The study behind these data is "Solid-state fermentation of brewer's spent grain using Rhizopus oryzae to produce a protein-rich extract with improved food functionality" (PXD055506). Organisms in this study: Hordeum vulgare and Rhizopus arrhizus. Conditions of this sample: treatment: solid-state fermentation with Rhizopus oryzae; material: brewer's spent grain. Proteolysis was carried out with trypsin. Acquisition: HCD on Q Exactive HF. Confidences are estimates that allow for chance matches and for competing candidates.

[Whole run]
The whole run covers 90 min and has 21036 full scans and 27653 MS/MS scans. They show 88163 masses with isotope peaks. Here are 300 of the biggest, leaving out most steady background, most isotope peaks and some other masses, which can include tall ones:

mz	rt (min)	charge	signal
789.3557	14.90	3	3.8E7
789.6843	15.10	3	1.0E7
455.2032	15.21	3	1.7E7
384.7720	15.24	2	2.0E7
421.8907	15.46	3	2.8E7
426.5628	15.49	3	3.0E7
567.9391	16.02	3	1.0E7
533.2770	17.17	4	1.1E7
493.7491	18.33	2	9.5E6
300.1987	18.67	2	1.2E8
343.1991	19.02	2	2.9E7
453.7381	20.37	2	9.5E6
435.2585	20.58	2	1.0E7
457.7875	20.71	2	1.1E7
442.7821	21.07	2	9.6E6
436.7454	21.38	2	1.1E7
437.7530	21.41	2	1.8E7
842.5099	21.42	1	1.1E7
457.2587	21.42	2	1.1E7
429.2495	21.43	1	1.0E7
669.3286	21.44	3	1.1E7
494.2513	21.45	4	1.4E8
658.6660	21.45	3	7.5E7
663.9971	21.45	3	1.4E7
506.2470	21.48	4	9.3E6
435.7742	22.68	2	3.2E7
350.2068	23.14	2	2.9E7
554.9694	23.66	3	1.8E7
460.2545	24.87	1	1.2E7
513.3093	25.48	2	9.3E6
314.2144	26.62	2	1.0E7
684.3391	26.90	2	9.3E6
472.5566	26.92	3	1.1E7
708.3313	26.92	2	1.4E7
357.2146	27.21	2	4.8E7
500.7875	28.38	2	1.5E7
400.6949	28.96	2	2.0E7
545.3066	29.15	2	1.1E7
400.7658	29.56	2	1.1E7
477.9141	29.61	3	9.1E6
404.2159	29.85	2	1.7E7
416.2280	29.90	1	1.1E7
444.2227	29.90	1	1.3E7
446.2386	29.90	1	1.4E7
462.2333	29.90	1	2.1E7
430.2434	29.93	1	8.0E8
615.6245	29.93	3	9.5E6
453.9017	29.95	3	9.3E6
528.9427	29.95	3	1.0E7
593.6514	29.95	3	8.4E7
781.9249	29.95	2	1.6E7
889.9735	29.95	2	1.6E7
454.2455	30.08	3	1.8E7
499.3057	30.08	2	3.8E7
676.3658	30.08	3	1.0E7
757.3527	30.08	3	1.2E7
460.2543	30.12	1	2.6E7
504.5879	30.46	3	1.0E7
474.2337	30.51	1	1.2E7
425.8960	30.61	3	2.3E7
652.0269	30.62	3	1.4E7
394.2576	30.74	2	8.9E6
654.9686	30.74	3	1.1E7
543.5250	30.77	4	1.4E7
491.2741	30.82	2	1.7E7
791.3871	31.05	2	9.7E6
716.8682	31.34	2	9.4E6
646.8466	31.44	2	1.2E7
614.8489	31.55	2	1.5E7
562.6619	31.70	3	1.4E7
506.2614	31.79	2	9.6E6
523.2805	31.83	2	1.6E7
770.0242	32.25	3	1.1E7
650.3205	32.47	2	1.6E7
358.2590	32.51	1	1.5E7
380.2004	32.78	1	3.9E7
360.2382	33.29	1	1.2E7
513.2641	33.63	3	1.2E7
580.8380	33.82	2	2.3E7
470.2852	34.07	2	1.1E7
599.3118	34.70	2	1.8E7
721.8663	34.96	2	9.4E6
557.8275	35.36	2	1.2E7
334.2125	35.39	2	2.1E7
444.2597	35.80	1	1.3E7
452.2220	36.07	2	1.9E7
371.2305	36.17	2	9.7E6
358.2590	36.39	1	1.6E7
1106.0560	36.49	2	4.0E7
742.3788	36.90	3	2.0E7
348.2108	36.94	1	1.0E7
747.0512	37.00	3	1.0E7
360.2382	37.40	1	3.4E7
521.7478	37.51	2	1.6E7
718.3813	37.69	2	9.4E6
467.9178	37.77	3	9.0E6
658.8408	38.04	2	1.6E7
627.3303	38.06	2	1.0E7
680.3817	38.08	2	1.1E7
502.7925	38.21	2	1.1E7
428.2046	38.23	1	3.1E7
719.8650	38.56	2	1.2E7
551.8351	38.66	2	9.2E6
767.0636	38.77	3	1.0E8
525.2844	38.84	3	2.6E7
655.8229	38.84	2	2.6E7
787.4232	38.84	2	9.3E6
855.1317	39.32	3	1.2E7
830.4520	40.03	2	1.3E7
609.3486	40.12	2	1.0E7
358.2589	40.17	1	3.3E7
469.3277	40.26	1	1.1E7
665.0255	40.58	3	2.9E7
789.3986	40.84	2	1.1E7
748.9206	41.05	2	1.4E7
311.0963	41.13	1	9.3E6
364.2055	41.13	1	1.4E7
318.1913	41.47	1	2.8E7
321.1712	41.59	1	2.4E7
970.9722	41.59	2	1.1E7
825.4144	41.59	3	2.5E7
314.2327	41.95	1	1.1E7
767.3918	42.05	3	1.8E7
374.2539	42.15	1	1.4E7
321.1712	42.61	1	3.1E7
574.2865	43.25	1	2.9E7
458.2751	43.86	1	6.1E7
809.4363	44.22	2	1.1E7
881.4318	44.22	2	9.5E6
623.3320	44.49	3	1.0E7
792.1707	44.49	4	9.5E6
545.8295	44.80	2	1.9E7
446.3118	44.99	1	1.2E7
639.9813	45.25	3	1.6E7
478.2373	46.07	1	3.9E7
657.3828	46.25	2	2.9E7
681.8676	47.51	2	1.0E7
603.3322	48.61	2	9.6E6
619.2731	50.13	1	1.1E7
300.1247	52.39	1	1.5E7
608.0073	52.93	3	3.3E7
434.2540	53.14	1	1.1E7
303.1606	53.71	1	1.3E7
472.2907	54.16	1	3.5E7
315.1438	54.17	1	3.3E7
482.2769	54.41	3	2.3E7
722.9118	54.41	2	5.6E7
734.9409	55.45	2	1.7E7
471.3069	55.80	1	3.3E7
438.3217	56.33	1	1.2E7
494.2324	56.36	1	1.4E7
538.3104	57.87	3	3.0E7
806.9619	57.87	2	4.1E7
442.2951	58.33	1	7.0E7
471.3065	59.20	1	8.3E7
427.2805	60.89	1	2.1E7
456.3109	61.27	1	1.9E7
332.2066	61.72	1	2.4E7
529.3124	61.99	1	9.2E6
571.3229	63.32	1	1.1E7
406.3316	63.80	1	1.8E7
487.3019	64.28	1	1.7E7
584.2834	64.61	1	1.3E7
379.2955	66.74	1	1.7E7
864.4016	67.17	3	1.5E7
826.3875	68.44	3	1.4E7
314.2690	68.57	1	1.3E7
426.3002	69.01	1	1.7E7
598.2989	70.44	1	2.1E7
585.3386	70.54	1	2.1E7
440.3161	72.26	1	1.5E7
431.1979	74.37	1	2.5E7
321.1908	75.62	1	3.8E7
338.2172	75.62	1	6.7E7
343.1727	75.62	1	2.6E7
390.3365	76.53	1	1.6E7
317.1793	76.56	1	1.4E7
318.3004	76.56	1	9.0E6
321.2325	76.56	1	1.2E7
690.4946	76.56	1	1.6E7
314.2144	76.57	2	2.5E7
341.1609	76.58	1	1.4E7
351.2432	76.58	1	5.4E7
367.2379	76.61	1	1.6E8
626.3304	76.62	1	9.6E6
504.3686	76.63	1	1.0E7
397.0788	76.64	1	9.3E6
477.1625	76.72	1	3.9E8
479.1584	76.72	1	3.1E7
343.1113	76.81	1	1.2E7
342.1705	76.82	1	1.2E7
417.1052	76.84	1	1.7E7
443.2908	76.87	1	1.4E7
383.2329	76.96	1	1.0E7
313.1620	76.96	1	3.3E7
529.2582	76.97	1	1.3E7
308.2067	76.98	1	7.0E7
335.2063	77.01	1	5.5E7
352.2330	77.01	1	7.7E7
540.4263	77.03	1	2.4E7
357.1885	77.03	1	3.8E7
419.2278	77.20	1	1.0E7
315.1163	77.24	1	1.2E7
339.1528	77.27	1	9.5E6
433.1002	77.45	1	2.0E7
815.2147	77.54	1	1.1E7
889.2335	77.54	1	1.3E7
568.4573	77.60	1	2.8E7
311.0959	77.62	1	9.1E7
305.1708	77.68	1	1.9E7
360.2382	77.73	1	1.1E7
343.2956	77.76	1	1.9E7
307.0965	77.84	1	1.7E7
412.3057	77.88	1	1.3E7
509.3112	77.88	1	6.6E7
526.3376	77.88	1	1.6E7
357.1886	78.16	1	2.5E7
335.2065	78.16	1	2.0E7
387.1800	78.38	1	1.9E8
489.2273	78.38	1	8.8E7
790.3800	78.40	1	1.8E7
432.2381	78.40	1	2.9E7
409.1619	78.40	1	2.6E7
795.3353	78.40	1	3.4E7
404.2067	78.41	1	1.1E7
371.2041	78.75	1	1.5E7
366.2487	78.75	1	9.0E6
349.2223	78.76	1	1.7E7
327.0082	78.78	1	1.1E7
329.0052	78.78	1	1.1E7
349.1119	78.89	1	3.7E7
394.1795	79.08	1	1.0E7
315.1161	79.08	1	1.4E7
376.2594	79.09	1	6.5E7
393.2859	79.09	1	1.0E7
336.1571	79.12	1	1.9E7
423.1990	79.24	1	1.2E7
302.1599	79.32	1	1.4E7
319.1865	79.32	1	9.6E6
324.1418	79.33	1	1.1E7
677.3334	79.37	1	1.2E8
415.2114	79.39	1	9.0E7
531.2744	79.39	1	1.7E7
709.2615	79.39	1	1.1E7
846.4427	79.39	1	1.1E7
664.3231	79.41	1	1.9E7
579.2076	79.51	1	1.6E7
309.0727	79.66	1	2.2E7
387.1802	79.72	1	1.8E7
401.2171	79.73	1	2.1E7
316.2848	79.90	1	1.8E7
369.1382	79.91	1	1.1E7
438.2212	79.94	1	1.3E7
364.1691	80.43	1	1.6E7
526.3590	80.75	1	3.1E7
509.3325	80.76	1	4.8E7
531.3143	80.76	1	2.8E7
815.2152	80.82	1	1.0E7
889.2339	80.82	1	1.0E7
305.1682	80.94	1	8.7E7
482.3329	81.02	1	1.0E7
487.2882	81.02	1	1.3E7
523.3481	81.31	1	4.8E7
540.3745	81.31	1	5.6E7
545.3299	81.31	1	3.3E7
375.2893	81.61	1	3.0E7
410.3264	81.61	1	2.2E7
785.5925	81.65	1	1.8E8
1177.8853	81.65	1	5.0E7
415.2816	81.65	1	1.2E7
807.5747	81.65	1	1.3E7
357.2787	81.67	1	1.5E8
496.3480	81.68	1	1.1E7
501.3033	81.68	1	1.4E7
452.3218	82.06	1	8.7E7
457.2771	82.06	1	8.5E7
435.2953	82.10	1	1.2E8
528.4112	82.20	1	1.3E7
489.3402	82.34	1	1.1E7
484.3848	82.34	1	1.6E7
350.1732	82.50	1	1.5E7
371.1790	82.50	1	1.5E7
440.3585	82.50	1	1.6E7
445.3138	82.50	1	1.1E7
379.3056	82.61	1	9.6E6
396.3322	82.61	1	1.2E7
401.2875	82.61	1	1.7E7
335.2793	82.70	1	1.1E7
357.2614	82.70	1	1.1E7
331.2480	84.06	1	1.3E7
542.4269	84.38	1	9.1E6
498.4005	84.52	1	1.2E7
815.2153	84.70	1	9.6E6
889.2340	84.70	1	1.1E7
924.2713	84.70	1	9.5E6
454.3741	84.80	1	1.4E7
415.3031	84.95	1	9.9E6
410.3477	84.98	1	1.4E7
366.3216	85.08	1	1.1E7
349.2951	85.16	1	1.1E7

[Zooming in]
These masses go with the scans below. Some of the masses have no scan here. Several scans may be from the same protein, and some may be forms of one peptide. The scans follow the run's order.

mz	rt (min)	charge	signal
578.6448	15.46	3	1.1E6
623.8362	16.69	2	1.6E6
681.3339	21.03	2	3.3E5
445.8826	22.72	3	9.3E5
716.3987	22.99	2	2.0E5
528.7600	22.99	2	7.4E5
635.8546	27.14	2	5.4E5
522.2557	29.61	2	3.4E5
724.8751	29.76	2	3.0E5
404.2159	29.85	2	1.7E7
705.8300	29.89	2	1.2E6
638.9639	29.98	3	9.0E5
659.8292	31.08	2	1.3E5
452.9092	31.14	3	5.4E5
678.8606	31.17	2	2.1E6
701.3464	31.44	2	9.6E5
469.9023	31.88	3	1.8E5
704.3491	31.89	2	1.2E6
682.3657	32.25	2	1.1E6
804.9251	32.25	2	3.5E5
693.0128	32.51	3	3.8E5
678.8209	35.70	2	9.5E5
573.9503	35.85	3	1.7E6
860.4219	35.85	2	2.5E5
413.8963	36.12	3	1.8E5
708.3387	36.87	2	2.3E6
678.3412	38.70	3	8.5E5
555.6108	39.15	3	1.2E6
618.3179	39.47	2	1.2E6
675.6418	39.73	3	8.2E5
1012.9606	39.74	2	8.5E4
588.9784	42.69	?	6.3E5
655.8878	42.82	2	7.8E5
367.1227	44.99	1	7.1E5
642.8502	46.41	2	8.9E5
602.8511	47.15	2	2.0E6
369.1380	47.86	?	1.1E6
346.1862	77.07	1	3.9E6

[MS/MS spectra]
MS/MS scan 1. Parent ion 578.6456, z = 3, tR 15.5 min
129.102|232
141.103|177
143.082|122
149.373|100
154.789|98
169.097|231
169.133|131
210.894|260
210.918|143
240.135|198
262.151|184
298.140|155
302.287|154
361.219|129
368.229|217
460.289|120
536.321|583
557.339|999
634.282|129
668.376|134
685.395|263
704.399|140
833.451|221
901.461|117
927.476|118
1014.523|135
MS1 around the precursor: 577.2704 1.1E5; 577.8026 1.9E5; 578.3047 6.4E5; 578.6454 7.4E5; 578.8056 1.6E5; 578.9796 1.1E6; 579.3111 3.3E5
Peptide: KPAAPAPAETDQPVVSR
Assignment confidence: firm
Close rivals: nothing close
Matched peaks:
m/z 141.103: internal-PA-CO
m/z 143.082: internal-AA
m/z 169.097: internal-PA
m/z 240.135: internal-PAA
m/z 262.151: y2
m/z 298.140: internal-PAE
m/z 361.219: y3
m/z 368.229: b4
m/z 460.289: y4
m/z 536.321: b6
m/z 557.339: y5
m/z 668.376: y6-NH3
m/z 685.395: y6
m/z 704.399: b8
m/z 833.451: b9
m/z 901.461: y8

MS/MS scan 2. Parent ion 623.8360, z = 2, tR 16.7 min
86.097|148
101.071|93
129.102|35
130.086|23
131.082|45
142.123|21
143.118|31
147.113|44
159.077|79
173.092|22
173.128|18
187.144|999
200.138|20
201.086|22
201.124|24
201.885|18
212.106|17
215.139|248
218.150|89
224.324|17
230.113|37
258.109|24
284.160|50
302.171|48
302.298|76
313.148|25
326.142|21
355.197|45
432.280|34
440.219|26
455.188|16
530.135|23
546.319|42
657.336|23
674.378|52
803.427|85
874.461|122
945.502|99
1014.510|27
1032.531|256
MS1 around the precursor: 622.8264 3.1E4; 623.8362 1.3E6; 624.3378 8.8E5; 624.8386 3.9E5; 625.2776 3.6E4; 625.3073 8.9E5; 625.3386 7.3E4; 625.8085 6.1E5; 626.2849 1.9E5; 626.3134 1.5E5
Peptide: TLSAAEQNTIAK
Assignment confidence: firm
Close rivals: nothing close
Matched peaks:
m/z 86.097: immonium L/I
m/z 101.071: immonium Q
m/z 129.102: y1-H2O
m/z 130.086: y1-NH3
m/z 131.082: internal-SA-CO
m/z 147.113: y1
m/z 159.077: internal-SA
m/z 173.092: internal-AE-CO
m/z 187.144: a2
m/z 200.138: y2-H2O
m/z 201.086: internal-AE
m/z 201.124: y2-NH3
m/z 215.139: b2
m/z 218.150: y2
m/z 230.113: internal-SAA
m/z 258.109: internal-EQ
m/z 284.160: b3-H2O
m/z 302.171: b3
m/z 355.197: b4-H2O
m/z 432.280: y4
m/z 546.319: y5
m/z 674.378: y6
m/z 803.427: y7
m/z 874.461: y8
m/z 945.502: y9
m/z 1014.510: y10-H2O
m/z 1032.531: y10

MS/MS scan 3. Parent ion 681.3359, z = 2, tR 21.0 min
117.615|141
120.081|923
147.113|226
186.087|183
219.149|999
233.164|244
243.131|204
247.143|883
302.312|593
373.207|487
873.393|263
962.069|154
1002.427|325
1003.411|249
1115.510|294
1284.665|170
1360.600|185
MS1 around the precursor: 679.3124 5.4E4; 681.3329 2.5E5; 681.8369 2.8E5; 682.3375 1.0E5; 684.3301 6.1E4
Peptide: VFIEGQEGEPEK
Assignment confidence: good
Close rivals: nothing close
Matched peaks:
m/z 120.081: immonium F
m/z 147.113: y1
m/z 186.087: internal-GQ
m/z 219.149: a2
m/z 243.131: internal-IE
m/z 247.143: b2
m/z 373.207: y3
m/z 873.393: y8
m/z 1002.427: y9
m/z 1115.510: y10

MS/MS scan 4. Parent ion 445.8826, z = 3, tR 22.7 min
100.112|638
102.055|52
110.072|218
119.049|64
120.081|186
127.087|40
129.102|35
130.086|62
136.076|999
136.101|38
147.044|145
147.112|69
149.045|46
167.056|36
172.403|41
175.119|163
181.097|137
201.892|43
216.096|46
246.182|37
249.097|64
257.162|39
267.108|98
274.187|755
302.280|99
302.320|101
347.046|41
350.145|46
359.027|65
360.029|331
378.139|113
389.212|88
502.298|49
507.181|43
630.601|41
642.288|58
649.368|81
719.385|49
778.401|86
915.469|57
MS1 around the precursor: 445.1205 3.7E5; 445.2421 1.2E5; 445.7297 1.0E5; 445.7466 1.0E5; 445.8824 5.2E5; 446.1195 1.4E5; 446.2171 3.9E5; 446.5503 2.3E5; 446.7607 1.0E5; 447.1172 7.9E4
Peptide: YQEHEFIDVR
Assignment confidence: firm
Close rivals: nothing close
Matched peaks:
m/z 102.055: immonium E
m/z 110.072: immonium H
m/z 120.081: immonium F
m/z 136.076: immonium Y
m/z 175.119: y1
m/z 249.097: internal-EH-H2O
m/z 257.162: y2-NH3
m/z 267.108: internal-EH
m/z 274.187: y2
m/z 389.212: y3
m/z 502.298: y4
m/z 649.368: y5
m/z 778.401: y6
m/z 915.469: y7

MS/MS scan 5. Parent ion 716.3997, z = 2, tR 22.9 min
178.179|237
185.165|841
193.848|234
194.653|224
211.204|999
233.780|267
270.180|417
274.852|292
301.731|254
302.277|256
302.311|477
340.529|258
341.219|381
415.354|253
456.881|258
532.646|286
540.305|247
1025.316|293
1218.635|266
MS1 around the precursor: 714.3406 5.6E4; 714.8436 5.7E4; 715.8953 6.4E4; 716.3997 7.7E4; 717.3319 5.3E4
Peptide: VIGAVSGGVDSTVAAK with an M+1 precursor
Assignment confidence: tentative
Close rivals: nothing close
Matched peaks:
m/z 185.165: a2
m/z 270.180: b3
m/z 341.219: b4
m/z 1218.635: y14

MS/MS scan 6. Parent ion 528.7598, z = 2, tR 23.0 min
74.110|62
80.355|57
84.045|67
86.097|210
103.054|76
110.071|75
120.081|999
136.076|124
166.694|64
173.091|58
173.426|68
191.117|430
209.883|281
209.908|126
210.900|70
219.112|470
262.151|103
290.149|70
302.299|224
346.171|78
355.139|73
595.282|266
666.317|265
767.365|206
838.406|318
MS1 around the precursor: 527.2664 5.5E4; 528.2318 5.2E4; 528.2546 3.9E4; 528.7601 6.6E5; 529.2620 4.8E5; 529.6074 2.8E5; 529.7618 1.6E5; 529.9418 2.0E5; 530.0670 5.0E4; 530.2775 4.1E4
Peptide: FAATAGFESR
Assignment confidence: firm
Close rivals: nothing close
Matched peaks:
m/z 84.045: immonium E-H2O
m/z 120.081: immonium F
m/z 173.091: internal-AT
m/z 191.117: a2
m/z 219.112: b2
m/z 262.151: y2
m/z 290.149: b3
m/z 595.282: y5
m/z 666.317: b7
m/z 767.365: y7
m/z 838.406: y8

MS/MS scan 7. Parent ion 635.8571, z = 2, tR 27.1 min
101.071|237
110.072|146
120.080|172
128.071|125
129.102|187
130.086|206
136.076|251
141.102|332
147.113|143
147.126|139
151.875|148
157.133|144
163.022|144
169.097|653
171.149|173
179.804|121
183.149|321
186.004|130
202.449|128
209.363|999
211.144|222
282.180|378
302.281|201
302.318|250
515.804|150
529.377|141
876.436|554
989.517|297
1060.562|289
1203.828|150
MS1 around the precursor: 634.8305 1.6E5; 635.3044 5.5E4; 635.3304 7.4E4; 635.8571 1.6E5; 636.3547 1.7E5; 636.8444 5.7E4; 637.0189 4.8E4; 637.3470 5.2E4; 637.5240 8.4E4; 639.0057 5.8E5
Peptide: LPAINVNDSVTK
Assignment confidence: good
Close rivals: nothing close
Matched peaks:
m/z 129.102: y1-H2O
m/z 130.086: y1-NH3
m/z 147.113: y1
m/z 183.149: a2
m/z 211.144: b2
m/z 282.180: b3
m/z 876.436: y8
m/z 989.517: y9
m/z 1060.562: y10

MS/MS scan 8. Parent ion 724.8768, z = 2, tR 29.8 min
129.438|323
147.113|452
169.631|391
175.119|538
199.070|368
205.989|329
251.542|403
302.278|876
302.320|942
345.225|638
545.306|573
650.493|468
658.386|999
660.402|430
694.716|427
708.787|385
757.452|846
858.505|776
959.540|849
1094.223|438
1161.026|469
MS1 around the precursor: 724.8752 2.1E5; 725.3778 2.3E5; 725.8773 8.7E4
Peptide: INDM[+15.9949]TTVLAEGIR
Assignment confidence: firm
Close rivals: nothing close
Matched peaks:
m/z 175.119: y1
m/z 345.225: y3
m/z 545.306: y5
m/z 658.386: y6
m/z 757.452: y7
m/z 858.505: y8
m/z 959.540: y9

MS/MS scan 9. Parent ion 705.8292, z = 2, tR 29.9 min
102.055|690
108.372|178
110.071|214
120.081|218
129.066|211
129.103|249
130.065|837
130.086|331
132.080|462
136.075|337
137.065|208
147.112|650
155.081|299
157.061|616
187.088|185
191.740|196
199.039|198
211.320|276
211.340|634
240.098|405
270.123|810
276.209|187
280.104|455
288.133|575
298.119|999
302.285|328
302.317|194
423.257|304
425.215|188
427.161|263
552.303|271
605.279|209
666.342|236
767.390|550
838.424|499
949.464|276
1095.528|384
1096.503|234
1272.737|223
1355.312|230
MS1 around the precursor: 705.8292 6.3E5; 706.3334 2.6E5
Peptide: EWEQATNEYLK
Assignment confidence: firm
Close rivals: nothing close
Matched peaks:
m/z 102.055: a1
m/z 129.103: y1-H2O
m/z 130.086: y1-NH3
m/z 136.075: immonium Y
m/z 147.112: y1
m/z 288.133: a2
m/z 298.119: b2-H2O
m/z 423.257: y3
m/z 427.161: b3-H2O
m/z 552.303: y4
m/z 666.342: y5
m/z 767.390: y6
m/z 838.424: y7
m/z 949.464: y8-NH3
m/z 1095.528: y9

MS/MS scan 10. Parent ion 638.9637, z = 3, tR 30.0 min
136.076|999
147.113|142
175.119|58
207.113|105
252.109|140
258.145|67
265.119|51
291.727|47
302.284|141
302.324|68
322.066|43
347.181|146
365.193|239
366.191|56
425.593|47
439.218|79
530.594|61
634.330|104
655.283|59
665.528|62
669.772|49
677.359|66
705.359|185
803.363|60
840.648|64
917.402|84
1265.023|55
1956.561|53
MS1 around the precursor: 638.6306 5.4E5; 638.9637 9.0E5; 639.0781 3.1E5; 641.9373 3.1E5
Peptide: HNIPTAAYENFTDYEK with an M+2 precursor
Assignment confidence: good
Close rivals: nothing close
Matched peaks:
m/z 136.076: immonium Y
m/z 147.113: y1
m/z 252.109: b2
m/z 258.145: y2-H2O
m/z 347.181: b3-H2O
m/z 365.193: b3
m/z 439.218: y3
m/z 634.330: b6
m/z 705.359: b7

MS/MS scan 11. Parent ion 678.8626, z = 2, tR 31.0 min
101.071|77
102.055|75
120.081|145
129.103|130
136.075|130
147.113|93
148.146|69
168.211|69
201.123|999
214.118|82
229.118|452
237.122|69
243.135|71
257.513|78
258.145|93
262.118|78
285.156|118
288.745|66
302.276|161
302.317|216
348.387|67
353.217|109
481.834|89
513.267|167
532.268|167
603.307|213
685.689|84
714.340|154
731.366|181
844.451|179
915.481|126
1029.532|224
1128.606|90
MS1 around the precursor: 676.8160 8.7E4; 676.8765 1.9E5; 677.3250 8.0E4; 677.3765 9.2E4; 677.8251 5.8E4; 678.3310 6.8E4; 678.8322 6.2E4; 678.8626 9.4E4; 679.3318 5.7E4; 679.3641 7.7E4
Peptide: DIVNAIQAGAQEK
Assignment confidence: firm
Close rivals: nothing close
Matched peaks:
m/z 101.071: immonium Q
m/z 102.055: immonium E
m/z 129.103: y1-H2O
m/z 147.113: y1
m/z 201.123: a2
m/z 214.118: internal-VN
m/z 229.118: b2
m/z 258.145: y2-H2O
m/z 285.156: internal-VNA
m/z 513.267: b5
m/z 532.268: y5
m/z 603.307: y6
m/z 714.340: y7-NH3
m/z 731.366: y7
m/z 844.451: y8
m/z 915.481: y9
m/z 1029.532: y10
m/z 1128.606: y11

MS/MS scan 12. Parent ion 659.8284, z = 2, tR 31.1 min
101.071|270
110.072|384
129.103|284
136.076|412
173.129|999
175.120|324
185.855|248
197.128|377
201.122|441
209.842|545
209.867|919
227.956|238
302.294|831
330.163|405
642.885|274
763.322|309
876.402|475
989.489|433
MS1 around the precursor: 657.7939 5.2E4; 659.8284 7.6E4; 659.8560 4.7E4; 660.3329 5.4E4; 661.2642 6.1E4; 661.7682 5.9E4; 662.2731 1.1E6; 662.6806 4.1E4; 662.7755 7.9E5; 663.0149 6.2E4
Peptide: SIEILDTDAEGR
Assignment confidence: good
Close rivals: nothing close
Matched peaks:
m/z 173.129: a2
m/z 175.120: y1
m/z 201.122: b2
m/z 330.163: b3
m/z 763.322: y7
m/z 876.402: y8
m/z 989.489: y9

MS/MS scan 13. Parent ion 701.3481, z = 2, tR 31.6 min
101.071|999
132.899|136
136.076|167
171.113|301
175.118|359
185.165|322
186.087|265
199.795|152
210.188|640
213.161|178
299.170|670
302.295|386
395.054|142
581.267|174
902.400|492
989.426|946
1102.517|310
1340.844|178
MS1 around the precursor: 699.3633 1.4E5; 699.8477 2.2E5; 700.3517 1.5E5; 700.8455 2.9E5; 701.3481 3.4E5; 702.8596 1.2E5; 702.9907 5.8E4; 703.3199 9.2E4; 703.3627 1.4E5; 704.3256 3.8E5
Peptide: LGQLSGTYSFGDR with an M+1 precursor
Assignment confidence: firm
Close rivals: nothing close
Matched peaks:
m/z 101.071: immonium Q
m/z 136.076: immonium Y
m/z 171.113: b2
m/z 175.118: y1
m/z 186.087: internal-GQ
m/z 299.170: b3
m/z 581.267: y5
m/z 902.400: y8
m/z 989.426: y9
m/z 1102.517: y10

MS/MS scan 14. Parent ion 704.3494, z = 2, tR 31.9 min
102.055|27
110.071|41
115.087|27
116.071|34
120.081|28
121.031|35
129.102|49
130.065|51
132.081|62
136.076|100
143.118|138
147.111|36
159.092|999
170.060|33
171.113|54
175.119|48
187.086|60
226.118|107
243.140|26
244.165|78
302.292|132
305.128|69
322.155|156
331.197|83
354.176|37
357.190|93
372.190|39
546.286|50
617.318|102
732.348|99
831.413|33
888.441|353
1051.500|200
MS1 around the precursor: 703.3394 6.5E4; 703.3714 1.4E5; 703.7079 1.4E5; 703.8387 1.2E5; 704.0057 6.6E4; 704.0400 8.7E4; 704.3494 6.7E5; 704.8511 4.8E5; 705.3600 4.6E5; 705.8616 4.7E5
Peptide: GIWYGVDASQSPK
Assignment confidence: firm
Close rivals: nothing close
Matched peaks:
m/z 129.102: y1-H2O
m/z 136.076: immonium Y
m/z 143.118: a2
m/z 147.111: y1
m/z 159.092: immonium W
m/z 171.113: b2
m/z 244.165: y2
m/z 331.197: y3
m/z 357.190: b3
m/z 546.286: y5
m/z 617.318: y6
m/z 732.348: y7
m/z 831.413: y8
m/z 888.441: y9
m/z 1051.500: y10

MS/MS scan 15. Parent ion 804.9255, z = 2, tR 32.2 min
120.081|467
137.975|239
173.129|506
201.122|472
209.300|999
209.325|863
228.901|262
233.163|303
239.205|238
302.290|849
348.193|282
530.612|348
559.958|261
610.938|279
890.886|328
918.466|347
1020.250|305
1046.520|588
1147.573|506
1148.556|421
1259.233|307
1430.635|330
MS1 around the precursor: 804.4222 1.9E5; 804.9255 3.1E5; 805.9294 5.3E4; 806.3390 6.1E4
Peptide: TVFITGASAGIGEASAR with an M+1 precursor
Assignment confidence: good
Close rivals: nothing close
Matched peaks:
m/z 120.081: immonium F
m/z 173.129: a2
m/z 201.122: b2
m/z 348.193: b3
m/z 918.466: y10
m/z 1046.520: y12
m/z 1147.573: y13

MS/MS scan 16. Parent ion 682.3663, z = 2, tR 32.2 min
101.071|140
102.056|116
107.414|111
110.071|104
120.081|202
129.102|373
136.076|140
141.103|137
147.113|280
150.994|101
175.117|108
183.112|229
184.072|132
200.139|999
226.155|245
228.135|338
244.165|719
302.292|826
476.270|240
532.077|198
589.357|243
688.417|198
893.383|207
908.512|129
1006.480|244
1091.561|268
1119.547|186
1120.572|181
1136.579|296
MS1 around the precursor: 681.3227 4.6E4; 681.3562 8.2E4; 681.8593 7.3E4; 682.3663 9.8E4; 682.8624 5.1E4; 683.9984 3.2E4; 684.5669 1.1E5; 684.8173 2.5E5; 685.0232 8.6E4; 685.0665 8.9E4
Peptide: NLNNGYVLSIEK
Assignment confidence: firm
Close rivals: nothing close
Matched peaks:
m/z 102.056: immonium E
m/z 129.102: y1-H2O
m/z 136.076: immonium Y
m/z 147.113: y1
m/z 200.139: a2
m/z 228.135: b2
m/z 476.270: y4
m/z 589.357: y5
m/z 688.417: y6
m/z 908.512: y8
m/z 1119.547: y10-NH3
m/z 1136.579: y10

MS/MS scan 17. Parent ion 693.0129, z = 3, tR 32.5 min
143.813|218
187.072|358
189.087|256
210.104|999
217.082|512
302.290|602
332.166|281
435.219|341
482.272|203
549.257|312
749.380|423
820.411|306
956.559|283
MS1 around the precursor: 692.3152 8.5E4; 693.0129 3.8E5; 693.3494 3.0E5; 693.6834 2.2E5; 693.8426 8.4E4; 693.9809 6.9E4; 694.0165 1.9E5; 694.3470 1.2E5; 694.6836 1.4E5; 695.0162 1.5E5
Peptide: SELTGHFVSIDAASLNGSGSK
Assignment confidence: good
Close rivals: nothing close
Matched peaks:
m/z 187.072: internal-DA
m/z 189.087: a2
m/z 217.082: b2
m/z 435.219: y5
m/z 549.257: y6
m/z 749.380: y8
m/z 820.411: y9

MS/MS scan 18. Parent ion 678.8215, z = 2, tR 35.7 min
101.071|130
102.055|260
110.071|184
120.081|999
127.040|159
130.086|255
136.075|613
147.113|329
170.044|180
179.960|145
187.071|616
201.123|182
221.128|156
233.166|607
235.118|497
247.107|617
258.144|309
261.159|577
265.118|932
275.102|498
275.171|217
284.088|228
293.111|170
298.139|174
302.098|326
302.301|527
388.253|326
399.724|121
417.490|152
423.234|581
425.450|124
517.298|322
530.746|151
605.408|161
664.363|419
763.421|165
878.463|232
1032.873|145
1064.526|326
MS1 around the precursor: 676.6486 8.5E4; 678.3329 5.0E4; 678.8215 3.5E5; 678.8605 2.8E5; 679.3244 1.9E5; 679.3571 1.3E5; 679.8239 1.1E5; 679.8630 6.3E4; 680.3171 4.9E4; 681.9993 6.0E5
Peptide: EYGEDVFELQK
Assignment confidence: firm
Close rivals: nothing close
Matched peaks:
m/z 101.071: immonium Q
m/z 102.055: a1
m/z 120.081: immonium F
m/z 130.086: y1-NH3
m/z 136.075: immonium Y
m/z 147.113: y1
m/z 187.071: internal-GE
m/z 258.144: y2-NH3
m/z 265.118: a2
m/z 275.102: b2-H2O
m/z 275.171: y2
m/z 284.088: internal-GED-H2O
m/z 293.111: b2
m/z 302.098: internal-GED
m/z 388.253: y3
m/z 517.298: y4
m/z 664.363: y5
m/z 763.421: y6
m/z 878.463: y7
m/z 1064.526: y9

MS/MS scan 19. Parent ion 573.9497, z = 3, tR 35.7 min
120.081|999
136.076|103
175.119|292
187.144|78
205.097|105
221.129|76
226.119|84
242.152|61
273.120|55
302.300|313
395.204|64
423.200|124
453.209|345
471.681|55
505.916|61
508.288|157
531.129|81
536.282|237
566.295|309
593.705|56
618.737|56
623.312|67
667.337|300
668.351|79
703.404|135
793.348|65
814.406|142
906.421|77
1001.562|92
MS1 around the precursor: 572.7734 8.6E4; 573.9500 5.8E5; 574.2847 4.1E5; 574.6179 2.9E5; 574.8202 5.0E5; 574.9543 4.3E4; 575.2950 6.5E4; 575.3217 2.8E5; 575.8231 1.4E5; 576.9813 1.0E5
Peptide: GLDHIPSGEFTLYDR
Assignment confidence: firm
Close rivals: nothing close
Matched peaks:
m/z 120.081: immonium F
m/z 136.076: immonium Y
m/z 175.119: y1
m/z 273.120: y2-NH3
m/z 395.204: a4
m/z 423.200: b4
m/z 453.209: y3
m/z 508.288: a5
m/z 536.282: b5
m/z 566.295: y4
m/z 667.337: y5
m/z 814.406: y6
m/z 906.421: b9

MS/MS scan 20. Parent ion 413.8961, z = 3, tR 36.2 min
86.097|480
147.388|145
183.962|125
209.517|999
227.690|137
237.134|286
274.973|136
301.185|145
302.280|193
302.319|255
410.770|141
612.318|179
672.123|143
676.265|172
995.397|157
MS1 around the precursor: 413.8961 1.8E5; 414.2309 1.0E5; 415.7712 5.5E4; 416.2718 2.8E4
Peptide: VHLFDIDVPGK
Assignment confidence: good
Close rivals: nothing close
Matched peaks:
m/z 86.097: immonium L/I
m/z 237.134: b2
m/z 301.185: y3
m/z 612.318: b5

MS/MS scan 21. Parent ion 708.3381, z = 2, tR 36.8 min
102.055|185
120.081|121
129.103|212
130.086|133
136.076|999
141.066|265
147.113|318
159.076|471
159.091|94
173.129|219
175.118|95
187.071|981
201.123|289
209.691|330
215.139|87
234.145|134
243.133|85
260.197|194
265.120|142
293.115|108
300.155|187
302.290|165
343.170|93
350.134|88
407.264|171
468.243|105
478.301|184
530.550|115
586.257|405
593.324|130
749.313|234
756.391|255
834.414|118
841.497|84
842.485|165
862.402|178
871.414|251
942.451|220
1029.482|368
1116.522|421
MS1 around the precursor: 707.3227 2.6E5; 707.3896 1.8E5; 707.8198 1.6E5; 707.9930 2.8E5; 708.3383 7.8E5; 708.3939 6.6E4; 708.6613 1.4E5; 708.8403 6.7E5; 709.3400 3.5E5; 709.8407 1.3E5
Peptide: GELSSADYDAFIK
Assignment confidence: firm
Close rivals: nothing close
Matched peaks:
m/z 102.055: immonium E
m/z 120.081: immonium F
m/z 129.103: y1-H2O
m/z 130.086: y1-NH3
m/z 136.076: immonium Y
m/z 147.113: y1
m/z 159.076: a2
m/z 173.129: internal-LS-CO
m/z 187.071: b2
m/z 201.123: internal-LS
m/z 215.139: internal-EL-CO
m/z 243.133: internal-EL
m/z 260.197: y2
m/z 300.155: b3
m/z 350.134: internal-ADY
m/z 407.264: y3
m/z 478.301: y4
m/z 593.324: y5
m/z 756.391: y6
m/z 871.414: y7
m/z 942.451: y8
m/z 1029.482: y9
m/z 1116.522: y10

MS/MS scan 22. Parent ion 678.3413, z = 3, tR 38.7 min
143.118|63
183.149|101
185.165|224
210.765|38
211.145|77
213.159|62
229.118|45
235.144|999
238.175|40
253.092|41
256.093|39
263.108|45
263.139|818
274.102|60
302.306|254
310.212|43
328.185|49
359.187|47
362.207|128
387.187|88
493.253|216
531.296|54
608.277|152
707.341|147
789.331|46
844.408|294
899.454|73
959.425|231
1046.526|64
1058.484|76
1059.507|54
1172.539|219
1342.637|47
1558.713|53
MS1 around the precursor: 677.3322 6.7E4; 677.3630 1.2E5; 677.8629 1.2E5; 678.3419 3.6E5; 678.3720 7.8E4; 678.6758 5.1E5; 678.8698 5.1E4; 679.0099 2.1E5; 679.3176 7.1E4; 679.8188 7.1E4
Peptide: VYVIDTGINVDHVDFNGR
Assignment confidence: firm
Close rivals: nothing close
Matched peaks:
m/z 185.165: internal-VI-CO
m/z 213.159: internal-VI
m/z 229.118: internal-ID
m/z 235.144: a2
m/z 253.092: internal-DH
m/z 256.093: internal-DTG-H2O
m/z 263.139: b2
m/z 274.102: internal-DTG
m/z 328.185: internal-VID
m/z 362.207: b3
m/z 387.187: internal-IDTG
m/z 493.253: y4
m/z 608.277: y5
m/z 707.341: y6
m/z 844.408: y7
m/z 959.425: y8
m/z 1058.484: y9
m/z 1172.539: y10
m/z 1342.637: y12
m/z 1558.713: y14

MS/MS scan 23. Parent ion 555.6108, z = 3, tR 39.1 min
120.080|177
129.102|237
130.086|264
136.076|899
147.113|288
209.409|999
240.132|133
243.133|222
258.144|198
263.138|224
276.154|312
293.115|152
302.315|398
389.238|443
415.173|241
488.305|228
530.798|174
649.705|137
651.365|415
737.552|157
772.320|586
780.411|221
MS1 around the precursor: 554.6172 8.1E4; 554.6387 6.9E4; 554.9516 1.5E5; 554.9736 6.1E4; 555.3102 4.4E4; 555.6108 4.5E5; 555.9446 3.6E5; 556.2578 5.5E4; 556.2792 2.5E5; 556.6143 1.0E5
Peptide: YNHLEDLEYVLEK
Assignment confidence: firm
Close rivals: nothing close
Matched peaks:
m/z 129.102: y1-H2O
m/z 130.086: y1-NH3
m/z 136.076: immonium Y
m/z 147.113: y1
m/z 243.133: internal-LE
m/z 258.144: y2-H2O
m/z 263.138: internal-YV
m/z 276.154: y2
m/z 293.115: internal-EY
m/z 389.238: y3
m/z 415.173: b3
m/z 488.305: y4
m/z 651.365: y5
m/z 772.320: b6
m/z 780.411: y6

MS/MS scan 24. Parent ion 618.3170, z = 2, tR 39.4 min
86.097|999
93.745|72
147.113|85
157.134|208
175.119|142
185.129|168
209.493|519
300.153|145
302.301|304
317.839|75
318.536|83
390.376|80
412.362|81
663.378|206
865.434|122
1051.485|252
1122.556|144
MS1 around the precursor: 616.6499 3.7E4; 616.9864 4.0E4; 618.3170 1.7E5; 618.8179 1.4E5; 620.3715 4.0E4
Peptide: IADASDLFLDR
Assignment confidence: firm
Close rivals: nothing close
Matched peaks:
m/z 86.097: immonium L/I
m/z 157.134: a2
m/z 175.119: y1
m/z 185.129: b2
m/z 300.153: b3
m/z 663.378: y5
m/z 865.434: y7
m/z 1051.485: y9
m/z 1122.556: y10

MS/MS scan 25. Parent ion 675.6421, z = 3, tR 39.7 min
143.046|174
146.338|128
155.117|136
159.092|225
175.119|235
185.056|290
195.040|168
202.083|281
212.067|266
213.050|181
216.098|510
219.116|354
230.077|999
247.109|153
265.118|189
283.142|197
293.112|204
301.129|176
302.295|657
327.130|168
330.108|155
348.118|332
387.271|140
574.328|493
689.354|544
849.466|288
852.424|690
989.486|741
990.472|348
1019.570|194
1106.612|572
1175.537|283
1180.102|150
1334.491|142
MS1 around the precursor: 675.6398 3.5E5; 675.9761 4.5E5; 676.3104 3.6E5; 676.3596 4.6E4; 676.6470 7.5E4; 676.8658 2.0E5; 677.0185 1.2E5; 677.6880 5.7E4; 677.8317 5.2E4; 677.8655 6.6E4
Peptide: DNYESQLWHYDALTNR
Assignment confidence: good
Close rivals: nothing close
Matched peaks:
m/z 159.092: immonium W
m/z 175.119: y1
m/z 202.083: a2
m/z 212.067: b2-H2O
m/z 213.050: b2-NH3
m/z 216.098: internal-SQ
m/z 230.077: b2
m/z 265.118: internal-YE-CO
m/z 293.112: internal-YE
m/z 301.129: internal-HY
m/z 574.328: y5
m/z 689.354: y6
m/z 852.424: y7
m/z 989.486: y8
m/z 1175.537: y9

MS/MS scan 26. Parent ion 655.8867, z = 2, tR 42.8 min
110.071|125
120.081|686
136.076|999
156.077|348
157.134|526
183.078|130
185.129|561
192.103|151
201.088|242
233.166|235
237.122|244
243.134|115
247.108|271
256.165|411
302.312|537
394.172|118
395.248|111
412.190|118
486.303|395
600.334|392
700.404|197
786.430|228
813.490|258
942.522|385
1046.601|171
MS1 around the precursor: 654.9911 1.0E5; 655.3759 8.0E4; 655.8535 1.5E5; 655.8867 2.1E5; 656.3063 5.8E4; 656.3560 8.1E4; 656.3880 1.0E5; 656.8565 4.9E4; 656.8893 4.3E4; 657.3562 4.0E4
Peptide: ALAIELVDTPIR
Assignment confidence: firm
Close rivals: nothing close
Matched peaks:
m/z 157.134: a2
m/z 185.129: b2
m/z 256.165: b3
m/z 486.303: y4
m/z 700.404: y6
m/z 813.490: y7
m/z 942.522: y8

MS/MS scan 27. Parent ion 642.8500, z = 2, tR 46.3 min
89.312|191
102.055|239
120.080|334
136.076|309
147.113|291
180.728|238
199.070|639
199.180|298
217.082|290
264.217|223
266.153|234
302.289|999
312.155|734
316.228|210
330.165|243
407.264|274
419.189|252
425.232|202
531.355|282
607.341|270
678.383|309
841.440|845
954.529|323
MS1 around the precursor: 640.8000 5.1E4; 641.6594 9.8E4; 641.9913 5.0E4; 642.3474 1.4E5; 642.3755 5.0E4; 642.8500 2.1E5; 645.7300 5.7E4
Peptide: ESLIYAAEFLK with an M+1 precursor
Assignment confidence: firm
Close rivals: nothing close
Matched peaks:
m/z 102.055: a1
m/z 120.080: immonium F
m/z 136.076: immonium Y
m/z 147.113: y1
m/z 199.070: b2-H2O
m/z 217.082: b2
m/z 312.155: b3-H2O
m/z 330.165: b3
m/z 407.264: y3
m/z 419.189: internal-AAEF
m/z 425.232: b4-H2O
m/z 607.341: y5
m/z 678.383: y6
m/z 841.440: y7
m/z 954.529: y8

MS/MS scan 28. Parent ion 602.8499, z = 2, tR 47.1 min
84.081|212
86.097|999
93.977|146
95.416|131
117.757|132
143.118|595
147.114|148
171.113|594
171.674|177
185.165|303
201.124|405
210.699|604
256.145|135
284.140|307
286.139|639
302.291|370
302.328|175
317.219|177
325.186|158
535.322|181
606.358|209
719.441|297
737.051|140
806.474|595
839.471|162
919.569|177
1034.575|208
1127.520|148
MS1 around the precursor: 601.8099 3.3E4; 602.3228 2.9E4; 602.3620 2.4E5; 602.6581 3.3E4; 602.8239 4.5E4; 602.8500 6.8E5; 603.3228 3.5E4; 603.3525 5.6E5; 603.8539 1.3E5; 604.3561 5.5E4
Peptide: VADISLAAFGLK
Assignment confidence: firm
Close rivals: nothing close
Matched peaks:
m/z 84.081: immonium K-NH3
m/z 86.097: immonium L/I
m/z 143.118: a2
m/z 147.114: y1
m/z 171.113: b2
m/z 201.124: internal-IS
m/z 286.139: b3
m/z 317.219: y3
m/z 535.322: y5
m/z 606.358: y6
m/z 719.441: y7
m/z 806.474: y8
m/z 919.569: y9
m/z 1034.575: y10

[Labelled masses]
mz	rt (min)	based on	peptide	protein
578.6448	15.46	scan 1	KPAAPAPAETDQPVVSR	tRNA-binding domain-containing protein (A0A9P7BMQ0)
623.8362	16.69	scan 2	TLSAAEQNTIAK	Cytochrome c oxidase subunit IV (A0A9P7BWP4)
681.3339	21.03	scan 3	VFIEGQEGEPEK	tRNA-binding domain-containing protein (A0A9P7BMQ0)
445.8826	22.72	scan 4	YQEHEFIDVR	Cytochrome b-c1 complex subunit 2, mitochondrial (A0A9P6YAP9)
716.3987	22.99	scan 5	VIGAVSGGVDSTVAAK with an M+1 precursor (uncertain)	GMP synthase [glutamine-hydrolyzing] (A0A9P7CHI4), if the peptide is right
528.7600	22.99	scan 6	FAATAGFESR	Cytochrome b-c1 complex subunit 2, mitochondrial (A0A9P6YAP9)
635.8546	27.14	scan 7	LPAINVNDSVTK	Adenosylhomocysteinase (A0A9P6XH36)
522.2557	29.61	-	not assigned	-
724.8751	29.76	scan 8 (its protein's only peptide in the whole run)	INDM[+15.9949]TTVLAEGIR	Glycine cleavage system P protein (A0A9P6XJN6) (rests on one peptide)
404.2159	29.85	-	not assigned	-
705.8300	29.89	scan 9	EWEQATNEYLK	Cytochrome c oxidase subunit IV (A0A9P7BWP4)
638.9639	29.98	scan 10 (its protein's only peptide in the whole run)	HNIPTAAYENFTDYEK with an M+2 precursor	ATP-grasp domain-containing protein (A0A9P6YMQ1) (rests on one peptide)
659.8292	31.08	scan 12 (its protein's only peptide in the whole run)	SIEILDTDAEGR	Cytosol aminopeptidase domain-containing protein (A0A9P6Y2M6) (rests on one peptide)
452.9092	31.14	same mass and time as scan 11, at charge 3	DIVNAIQAGAQEK	a variant or close relative of Serine/threonine-protein phosphatase (A0A9P7CD31)
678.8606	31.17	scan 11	DIVNAIQAGAQEK	a variant or close relative of Serine/threonine-protein phosphatase (A0A9P7CD31)
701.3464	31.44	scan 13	LGQLSGTYSFGDR with an M+1 precursor	Maleylacetoacetate isomerase (A0A9P6YBM5)
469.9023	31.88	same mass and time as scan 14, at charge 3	GIWYGVDASQSPK	ADK1
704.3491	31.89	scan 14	GIWYGVDASQSPK	ADK1
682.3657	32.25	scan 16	NLNNGYVLSIEK	Ricin B lectin domain-containing protein (A0A9P6YNR1)
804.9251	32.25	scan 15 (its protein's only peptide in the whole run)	TVFITGASAGIGEASAR with an M+1 precursor	NAD(P)-binding protein (A0A9P6WX47) (rests on one peptide)
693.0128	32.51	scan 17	SELTGHFVSIDAASLNGSGSK	Ricin B lectin domain-containing protein (A0A9P6YNR1)
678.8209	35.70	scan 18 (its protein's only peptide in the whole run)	EYGEDVFELQK	adenine phosphoribosyltransferase (A0A9P6X2Y0) (rests on one peptide)
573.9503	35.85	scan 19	GLDHIPSGEFTLYDR	5-methyltetrahydropteroyltriglutamate--homocysteine S-methyltransferase (A0A9P7CEN1)
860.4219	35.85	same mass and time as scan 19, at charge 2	GLDHIPSGEFTLYDR	5-methyltetrahydropteroyltriglutamate--homocysteine S-methyltransferase (A0A9P7CEN1)
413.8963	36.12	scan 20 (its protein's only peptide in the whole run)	VHLFDIDVPGK	CN hydrolase domain-containing protein (A0A9P6YDW6) (rests on one peptide)
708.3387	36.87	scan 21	GELSSADYDAFIK	5-methyltetrahydropteroyltriglutamate--homocysteine S-methyltransferase (A0A9P7CEN1)
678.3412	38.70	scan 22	VYVIDTGINVDHVDFNGR	Serine protease (A0A9P6Y836)
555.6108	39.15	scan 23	YNHLEDLEYVLEK	Ornithine aminotransferase (A0A9P6YAE9)
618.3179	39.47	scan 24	IADASDLFLDR	GMP synthase [glutamine-hydrolyzing] (A0A9P7CHI4)
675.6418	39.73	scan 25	DNYESQLWHYDALTNR	Ricin B lectin domain-containing protein (A0A9P6YNR1)
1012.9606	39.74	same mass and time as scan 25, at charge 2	DNYESQLWHYDALTNR	Ricin B lectin domain-containing protein (A0A9P6YNR1)
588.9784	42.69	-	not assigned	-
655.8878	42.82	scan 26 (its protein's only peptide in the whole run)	ALAIELVDTPIR	NAD(P)-binding protein (A0A9P6WX47) (rests on one peptide)
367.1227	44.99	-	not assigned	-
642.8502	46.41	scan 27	ESLIYAAEFLK with an M+1 precursor	Cytochrome b-c1 complex subunit 2, mitochondrial (A0A9P6YAP9)
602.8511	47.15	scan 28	VADISLAAFGLK	Adenosylhomocysteinase (A0A9P6XH36)
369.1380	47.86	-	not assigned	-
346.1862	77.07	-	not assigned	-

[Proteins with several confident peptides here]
- Scans 1 and 3: 2 peptides of tRNA-binding domain-containing protein (G6F64_010459, A0A9P7BMQ0). These scans cover residues 227-243 and 344-355 of its 409 residues.
- Scans 2 and 9: 2 peptides of Cytochrome c oxidase subunit IV (G6F51_008105, A0A9P7BWP4). These scans cover residues 34-45 and 121-131 of its 155 residues.
- Scans 4, 6 and 27: 3 peptides of Cytochrome b-c1 complex subunit 2, mitochondrial (G6F51_006845, A0A9P6YAP9). These scans cover residues 106-116, 135-144 and 357-366 of its 431 residues.
- Scans 7 and 28: 2 peptides of Adenosylhomocysteinase (G6F64_002008, A0A9P6XH36). These scans cover residues 9-20 and 176-187 of its 433 residues.
- Scans 15 and 26: 2 peptides of NAD(P)-binding protein (G6F64_012719, A0A9P6WX47). These scans cover residues 8-24 and 171-182 of its 259 residues.
- Scans 16, 17 and 25: 3 peptides of Ricin B lectin domain-containing protein (G6F51_000705, A0A9P6YNR1). These scans cover residues 13-24, 207-227 and 236-251 of its 5940 residues.
- Scans 19 and 21: 2 peptides of 5-methyltetrahydropteroyltriglutamate--homocysteine S-methyltransferase (G6F51_003186, A0A9P7CEN1). These scans cover residues 54-68 and 465-477 of its 769 residues.